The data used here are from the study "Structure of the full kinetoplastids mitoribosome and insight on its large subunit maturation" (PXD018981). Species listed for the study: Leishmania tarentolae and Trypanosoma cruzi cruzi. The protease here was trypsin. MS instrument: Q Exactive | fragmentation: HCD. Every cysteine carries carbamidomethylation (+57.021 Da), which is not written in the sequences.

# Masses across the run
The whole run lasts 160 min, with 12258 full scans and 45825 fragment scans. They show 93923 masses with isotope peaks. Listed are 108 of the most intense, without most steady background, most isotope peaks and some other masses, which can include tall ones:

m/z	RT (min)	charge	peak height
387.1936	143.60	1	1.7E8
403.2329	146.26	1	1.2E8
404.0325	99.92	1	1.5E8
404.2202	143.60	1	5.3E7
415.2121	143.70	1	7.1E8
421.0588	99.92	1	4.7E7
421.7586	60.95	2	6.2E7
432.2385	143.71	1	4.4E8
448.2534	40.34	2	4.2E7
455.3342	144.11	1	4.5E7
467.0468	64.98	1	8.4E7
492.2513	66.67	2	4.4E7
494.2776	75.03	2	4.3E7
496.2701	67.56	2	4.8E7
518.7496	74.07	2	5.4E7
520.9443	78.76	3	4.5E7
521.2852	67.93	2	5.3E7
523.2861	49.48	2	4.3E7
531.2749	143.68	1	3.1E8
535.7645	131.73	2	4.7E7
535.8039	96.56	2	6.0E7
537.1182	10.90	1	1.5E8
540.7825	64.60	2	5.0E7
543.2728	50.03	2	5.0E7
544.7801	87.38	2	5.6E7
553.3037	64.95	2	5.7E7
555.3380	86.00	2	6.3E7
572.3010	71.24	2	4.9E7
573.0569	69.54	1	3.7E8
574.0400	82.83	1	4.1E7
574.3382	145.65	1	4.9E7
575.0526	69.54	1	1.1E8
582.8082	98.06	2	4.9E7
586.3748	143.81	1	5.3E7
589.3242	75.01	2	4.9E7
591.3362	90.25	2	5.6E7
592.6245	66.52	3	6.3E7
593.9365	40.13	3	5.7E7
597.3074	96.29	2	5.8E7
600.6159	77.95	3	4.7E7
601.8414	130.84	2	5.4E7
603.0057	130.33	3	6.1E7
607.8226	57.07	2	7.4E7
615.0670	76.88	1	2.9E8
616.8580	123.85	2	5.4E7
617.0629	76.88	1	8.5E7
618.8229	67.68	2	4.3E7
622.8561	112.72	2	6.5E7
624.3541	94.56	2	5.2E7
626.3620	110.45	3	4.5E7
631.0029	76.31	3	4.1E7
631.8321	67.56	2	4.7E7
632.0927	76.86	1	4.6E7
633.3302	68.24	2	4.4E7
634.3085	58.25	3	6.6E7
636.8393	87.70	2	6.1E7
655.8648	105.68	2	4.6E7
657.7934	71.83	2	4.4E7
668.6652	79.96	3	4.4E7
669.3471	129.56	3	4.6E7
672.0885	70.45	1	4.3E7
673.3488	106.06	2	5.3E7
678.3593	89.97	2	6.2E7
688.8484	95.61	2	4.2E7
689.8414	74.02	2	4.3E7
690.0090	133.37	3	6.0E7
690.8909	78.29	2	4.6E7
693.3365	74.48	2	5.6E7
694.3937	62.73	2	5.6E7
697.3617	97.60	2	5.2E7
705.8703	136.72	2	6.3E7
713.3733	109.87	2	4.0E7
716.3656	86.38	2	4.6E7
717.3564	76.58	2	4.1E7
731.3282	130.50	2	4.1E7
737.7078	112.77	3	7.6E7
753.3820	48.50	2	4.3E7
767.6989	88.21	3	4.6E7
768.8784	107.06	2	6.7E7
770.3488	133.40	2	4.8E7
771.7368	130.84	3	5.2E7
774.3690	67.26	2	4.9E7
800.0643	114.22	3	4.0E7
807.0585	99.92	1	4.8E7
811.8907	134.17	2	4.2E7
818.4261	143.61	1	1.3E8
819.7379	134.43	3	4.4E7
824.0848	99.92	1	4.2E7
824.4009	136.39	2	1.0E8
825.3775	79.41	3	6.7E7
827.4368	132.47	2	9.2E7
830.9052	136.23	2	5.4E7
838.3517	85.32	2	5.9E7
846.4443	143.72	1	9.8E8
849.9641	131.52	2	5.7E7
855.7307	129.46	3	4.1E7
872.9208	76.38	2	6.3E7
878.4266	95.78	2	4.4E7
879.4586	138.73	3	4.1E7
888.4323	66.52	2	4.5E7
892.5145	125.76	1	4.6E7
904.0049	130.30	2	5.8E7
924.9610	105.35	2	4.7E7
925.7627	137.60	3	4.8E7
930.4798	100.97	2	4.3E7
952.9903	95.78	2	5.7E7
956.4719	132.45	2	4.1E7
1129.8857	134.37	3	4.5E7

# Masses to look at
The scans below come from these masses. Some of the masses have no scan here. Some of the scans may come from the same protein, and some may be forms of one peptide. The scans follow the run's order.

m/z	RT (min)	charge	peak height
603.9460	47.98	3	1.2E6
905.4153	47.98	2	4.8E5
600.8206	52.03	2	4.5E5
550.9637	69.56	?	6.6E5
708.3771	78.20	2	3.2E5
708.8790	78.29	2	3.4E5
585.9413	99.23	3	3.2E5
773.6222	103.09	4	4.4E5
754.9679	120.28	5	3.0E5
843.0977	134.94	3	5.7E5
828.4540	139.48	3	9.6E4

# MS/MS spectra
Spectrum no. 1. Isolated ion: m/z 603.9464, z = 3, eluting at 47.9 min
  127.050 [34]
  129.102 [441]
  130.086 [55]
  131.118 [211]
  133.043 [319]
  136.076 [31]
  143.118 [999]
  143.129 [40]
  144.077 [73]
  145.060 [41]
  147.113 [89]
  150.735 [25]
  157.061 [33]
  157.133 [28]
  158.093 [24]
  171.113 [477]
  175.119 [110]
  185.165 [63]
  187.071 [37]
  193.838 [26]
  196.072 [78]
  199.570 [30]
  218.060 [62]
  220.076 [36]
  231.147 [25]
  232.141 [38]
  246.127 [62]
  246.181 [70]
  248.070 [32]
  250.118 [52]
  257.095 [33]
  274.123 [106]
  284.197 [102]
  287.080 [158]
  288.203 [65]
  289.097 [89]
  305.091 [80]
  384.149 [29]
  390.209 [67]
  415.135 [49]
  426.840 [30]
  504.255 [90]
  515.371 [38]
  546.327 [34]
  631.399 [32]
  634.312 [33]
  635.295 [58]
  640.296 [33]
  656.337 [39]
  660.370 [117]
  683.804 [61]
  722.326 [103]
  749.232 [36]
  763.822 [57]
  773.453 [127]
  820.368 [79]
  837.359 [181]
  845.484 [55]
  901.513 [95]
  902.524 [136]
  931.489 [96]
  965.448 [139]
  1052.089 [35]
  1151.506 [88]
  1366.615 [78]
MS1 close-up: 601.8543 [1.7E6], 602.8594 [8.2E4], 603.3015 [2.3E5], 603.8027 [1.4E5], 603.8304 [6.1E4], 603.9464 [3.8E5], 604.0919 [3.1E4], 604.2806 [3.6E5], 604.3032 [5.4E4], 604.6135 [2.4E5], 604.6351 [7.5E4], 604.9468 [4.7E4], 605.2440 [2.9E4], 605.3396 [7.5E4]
Rank 1: AVLCSGAGEKDSMNSAGR
Match confidence: almost certain, 99%
Protein: Uncharacterized protein (LtaPh_2803300, A0A640KR55)
Peaks accounted for:
mz,ion
133.043,imm C(cam)
143.118,a2
158.093,y1-NH3
171.113,b2
175.119,y1
187.071,internal-GE
220.076,internal-CS-CO
232.141,y2
246.127,internal-LC-CO
248.070,internal-CS
274.123,internal-LC
284.197,b3
390.209,y4
504.255,y5
635.295,y6
640.296,y13++
683.804,y14++
722.326,y7
763.822,y15++
820.368,y16++
837.359,y8
965.448,y9
1151.506,y11
1366.615,y14
Looks chimeric with: GSCGALNSNVVK (2+), giving b2 145.060, y1 147.113, y2 246.181, b3 305.091, y5 546.327, y6 660.370, y7 773.453, y9 901.513

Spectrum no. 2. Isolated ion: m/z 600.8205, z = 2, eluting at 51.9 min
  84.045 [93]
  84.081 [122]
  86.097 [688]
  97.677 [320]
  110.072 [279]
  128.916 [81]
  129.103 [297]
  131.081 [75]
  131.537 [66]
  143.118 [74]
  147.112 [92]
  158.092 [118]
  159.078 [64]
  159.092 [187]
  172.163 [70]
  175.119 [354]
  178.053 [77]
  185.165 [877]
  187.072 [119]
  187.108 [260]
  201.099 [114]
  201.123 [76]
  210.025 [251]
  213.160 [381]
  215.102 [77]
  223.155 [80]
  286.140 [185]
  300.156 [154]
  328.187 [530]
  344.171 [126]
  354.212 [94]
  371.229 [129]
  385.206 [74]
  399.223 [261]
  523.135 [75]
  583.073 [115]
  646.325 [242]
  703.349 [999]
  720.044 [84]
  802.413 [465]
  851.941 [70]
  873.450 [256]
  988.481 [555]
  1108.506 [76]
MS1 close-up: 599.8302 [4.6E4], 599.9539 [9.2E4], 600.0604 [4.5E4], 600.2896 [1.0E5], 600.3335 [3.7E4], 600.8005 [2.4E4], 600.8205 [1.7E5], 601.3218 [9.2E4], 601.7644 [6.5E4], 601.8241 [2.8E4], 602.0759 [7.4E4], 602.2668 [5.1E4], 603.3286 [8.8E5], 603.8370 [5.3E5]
Rank 1: VLDAVGSNGNVR
Match confidence: almost certain, 99%
Protein: Uncharacterized protein (LtaPh_2803300, A0A640KR55)
Peaks accounted for:
mz,ion
86.097,imm L/I
158.092,y1-NH3
159.078,internal-DA-CO
175.119,y1
185.165,a2
187.072,internal-DA
213.160,b2
286.140,internal-DAV
300.156,internal-LDA
328.187,b3
371.229,a4
399.223,b4
646.325,y6
703.349,y7
802.413,y8
873.450,y9
988.481,y10

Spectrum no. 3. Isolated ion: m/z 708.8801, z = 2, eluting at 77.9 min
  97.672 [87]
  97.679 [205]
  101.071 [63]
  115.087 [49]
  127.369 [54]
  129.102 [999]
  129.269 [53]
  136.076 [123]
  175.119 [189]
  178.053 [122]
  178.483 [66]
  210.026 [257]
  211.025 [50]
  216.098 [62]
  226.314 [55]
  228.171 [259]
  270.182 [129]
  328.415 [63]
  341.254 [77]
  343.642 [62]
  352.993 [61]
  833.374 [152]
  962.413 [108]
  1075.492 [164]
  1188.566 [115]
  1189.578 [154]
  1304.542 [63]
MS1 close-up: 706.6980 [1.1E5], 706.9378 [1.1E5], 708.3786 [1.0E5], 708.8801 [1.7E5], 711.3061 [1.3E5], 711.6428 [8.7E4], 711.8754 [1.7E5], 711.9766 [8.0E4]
Rank 1: VKILECGPCALR with an M+1 precursor
Match confidence: highly likely, 90%
Protein: Uncharacterized protein (LtaPh_2803300, A0A640KR55)
Peaks accounted for:
mz,ion
175.119,y1
228.171,b2
341.254,b3
833.374,y7
962.413,y8
1075.492,y9
1188.566,y10
1189.578,y10 isotope

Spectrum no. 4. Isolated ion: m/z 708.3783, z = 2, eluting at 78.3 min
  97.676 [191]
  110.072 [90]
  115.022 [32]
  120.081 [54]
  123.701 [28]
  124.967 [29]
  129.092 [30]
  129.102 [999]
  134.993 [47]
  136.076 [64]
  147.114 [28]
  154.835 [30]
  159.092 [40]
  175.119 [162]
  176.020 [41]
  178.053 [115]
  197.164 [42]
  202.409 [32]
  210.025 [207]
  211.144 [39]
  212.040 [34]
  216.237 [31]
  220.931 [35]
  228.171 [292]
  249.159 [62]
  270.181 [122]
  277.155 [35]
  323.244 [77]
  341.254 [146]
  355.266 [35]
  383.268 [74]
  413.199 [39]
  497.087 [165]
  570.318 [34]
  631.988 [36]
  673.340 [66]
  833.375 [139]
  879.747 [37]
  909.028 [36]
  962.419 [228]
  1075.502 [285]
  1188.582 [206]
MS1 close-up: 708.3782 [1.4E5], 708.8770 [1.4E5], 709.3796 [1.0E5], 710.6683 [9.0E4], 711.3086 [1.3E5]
Rank 1: VKILECGPCALR
Match confidence: almost certain, 99%
Protein: Uncharacterized protein (LtaPh_2803300, A0A640KR55)
Peaks accounted for:
mz,ion
175.119,y1
211.144,b2-NH3
228.171,b2
323.244,b3-H2O
341.254,b3
673.340,y6
833.375,y7
962.419,y8
1075.502,y9
1188.582,y10

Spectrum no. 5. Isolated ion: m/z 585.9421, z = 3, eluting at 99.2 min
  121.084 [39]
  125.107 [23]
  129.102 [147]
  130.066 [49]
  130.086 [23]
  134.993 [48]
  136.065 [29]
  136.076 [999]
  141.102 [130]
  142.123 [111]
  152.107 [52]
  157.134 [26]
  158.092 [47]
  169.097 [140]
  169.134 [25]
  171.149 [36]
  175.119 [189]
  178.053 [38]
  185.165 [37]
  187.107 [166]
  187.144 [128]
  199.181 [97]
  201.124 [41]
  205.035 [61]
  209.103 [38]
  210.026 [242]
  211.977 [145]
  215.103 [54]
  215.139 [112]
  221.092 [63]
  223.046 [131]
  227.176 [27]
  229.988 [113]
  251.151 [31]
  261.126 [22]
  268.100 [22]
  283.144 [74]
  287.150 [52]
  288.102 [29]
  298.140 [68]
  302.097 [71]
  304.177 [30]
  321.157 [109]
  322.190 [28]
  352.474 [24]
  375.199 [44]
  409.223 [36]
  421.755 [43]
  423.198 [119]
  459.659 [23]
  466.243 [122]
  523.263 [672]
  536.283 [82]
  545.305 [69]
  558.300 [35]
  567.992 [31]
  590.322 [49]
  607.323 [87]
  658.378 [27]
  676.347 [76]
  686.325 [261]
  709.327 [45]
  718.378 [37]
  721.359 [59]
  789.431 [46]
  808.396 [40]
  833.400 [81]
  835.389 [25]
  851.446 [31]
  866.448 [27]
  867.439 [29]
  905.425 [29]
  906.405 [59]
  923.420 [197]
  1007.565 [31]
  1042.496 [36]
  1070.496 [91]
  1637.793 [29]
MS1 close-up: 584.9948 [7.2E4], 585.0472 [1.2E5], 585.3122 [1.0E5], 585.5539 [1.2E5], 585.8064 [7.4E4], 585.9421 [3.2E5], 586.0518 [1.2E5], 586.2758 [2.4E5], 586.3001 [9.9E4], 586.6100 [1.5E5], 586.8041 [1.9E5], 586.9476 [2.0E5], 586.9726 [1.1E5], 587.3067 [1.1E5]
Rank 1: DVAHLANSDFYGGAYR
Match confidence: almost certain, 99%
Protein: Uncharacterized protein (LtaPh_2803300, A0A640KR55)
Peaks accounted for:
mz,ion
136.076,imm Y
158.092,y1-NH3
175.119,y1
187.107,a2
209.103,internal-AH
215.103,b2
221.092,internal-YG
251.151,internal-HL
321.157,y2-NH3
322.190,internal-AHL
409.223,y3
423.198,b4
466.243,y4
523.263,y5
536.283,b5
607.323,b6
686.325,y6
721.359,b7
808.396,b8
833.400,y7
905.425,b9-H2O
906.405,b9-NH3
923.420,b9
1042.496,a10
1070.496,b10

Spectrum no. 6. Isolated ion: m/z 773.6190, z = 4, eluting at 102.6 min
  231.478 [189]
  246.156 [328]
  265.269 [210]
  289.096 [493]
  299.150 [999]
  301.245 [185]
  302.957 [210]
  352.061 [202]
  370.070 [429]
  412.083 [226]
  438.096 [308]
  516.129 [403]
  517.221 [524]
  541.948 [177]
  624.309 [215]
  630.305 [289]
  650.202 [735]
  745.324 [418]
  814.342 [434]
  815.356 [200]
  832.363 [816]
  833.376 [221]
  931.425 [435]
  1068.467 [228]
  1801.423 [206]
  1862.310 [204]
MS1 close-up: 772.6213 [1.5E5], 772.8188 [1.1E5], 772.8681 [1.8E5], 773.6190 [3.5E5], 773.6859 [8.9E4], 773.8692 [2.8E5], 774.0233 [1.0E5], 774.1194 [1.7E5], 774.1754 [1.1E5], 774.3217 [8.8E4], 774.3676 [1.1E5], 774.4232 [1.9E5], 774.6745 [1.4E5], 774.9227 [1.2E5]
Rank 1: no reliable match

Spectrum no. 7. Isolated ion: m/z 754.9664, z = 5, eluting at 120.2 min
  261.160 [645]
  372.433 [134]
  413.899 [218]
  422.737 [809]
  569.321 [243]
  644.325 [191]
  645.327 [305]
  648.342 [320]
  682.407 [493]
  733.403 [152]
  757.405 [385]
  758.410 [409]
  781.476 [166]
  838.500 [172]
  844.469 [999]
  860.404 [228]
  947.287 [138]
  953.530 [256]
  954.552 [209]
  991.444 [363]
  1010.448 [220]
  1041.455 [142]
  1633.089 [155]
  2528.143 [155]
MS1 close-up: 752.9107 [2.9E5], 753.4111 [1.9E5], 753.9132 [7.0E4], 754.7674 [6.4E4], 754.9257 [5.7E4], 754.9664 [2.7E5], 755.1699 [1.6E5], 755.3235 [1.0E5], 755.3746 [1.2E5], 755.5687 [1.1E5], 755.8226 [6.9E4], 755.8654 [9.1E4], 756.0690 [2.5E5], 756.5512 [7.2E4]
Rank 1: not identified

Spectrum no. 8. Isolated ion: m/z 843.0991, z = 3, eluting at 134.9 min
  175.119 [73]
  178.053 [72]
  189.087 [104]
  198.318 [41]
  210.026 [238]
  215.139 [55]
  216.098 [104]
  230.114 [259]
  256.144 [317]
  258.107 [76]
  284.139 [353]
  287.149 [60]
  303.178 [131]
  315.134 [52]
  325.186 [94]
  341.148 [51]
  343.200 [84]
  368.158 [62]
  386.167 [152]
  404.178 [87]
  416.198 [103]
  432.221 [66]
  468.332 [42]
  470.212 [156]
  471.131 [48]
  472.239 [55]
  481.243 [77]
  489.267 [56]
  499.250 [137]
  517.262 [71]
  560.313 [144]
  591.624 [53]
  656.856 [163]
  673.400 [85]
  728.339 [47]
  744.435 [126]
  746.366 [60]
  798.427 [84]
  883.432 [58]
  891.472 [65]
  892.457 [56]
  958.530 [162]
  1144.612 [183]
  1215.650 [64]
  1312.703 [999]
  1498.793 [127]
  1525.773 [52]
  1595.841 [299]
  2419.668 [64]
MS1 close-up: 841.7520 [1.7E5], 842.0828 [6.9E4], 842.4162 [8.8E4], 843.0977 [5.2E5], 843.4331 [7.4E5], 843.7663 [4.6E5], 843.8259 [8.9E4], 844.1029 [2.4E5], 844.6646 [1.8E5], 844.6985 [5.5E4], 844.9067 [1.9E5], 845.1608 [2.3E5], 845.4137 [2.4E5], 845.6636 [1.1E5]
Rank 1: TSSGALTQWPWPAWDVALKEQR
Match confidence: almost certain, 99%
Protein: Uncharacterized protein (LtaPh_2803300, A0A640KR55)
Peaks accounted for:
mz,ion
175.119,y1
189.087,b2
215.139,internal-LT
216.098,internal-SGA
230.114,internal-TQ
256.144,internal-WP-CO
258.107,b3-H2O
284.139,internal-WP
303.178,y2
315.134,b4-H2O
325.186,internal-LTQ-H2O
343.200,internal-LTQ
386.167,b5-H2O
404.178,b5
432.221,y3
489.267,a6
499.250,b6-H2O
517.262,b6
560.313,y4
656.856,y11++
673.400,y5
744.435,y6
746.366,b8
798.427,y13++
958.530,y8
1144.612,y9
1215.650,y10
1312.703,y11
1498.793,y12
1595.841,y13

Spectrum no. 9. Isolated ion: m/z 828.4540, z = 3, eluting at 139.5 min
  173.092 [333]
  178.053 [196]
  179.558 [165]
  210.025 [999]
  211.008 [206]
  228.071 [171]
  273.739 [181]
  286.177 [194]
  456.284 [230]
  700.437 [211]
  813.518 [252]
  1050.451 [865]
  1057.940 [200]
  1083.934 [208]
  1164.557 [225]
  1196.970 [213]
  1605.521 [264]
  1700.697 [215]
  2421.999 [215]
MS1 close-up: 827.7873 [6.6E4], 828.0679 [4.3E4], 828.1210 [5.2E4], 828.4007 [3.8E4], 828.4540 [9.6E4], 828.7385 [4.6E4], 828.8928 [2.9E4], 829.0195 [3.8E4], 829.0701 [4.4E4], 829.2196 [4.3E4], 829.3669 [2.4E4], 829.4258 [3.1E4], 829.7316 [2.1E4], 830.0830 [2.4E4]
Rank 1: TALAVGVPAGLLALALPEESTCTAR with an M+2 precursor
Match confidence: about even, 60%
Protein: Uncharacterized protein (LtaPh_2803300, A0A640KR55), if the peptide is right
Peaks accounted for:
mz,ion
173.092,b2
286.177,b3
456.284,b5
1050.451,y9

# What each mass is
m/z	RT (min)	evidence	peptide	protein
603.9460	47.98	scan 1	AVLCSGAGEKDSMNSAGR	Uncharacterized protein (A0A640KR55)
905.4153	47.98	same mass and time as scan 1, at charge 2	AVLCSGAGEKDSMNSAGR	Uncharacterized protein (A0A640KR55)
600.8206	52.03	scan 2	VLDAVGSNGNVR	Uncharacterized protein (A0A640KR55)
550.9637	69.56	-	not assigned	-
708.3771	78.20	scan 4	VKILECGPCALR	Uncharacterized protein (A0A640KR55)
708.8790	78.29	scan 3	VKILECGPCALR with an M+1 precursor	Uncharacterized protein (A0A640KR55)
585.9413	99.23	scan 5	DVAHLANSDFYGGAYR	Uncharacterized protein (A0A640KR55)
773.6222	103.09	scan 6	not assigned	-
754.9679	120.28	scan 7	not assigned	-
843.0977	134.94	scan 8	TSSGALTQWPWPAWDVALKEQR	Uncharacterized protein (A0A640KR55)
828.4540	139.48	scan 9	TALAVGVPAGLLALALPEESTCTAR with an M+2 precursor (uncertain)	Uncharacterized protein (A0A640KR55), if the peptide is right

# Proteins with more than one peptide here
- Scans 1, 2, 3, 4, 5 and 8: 5 peptides of Uncharacterized protein (LtaPh_2803300, A0A640KR55). These scans cover residues 15-26, 81-102, 111-126, 158-169 and 336-353 of its 366 residues. Scan 9 may belong here too.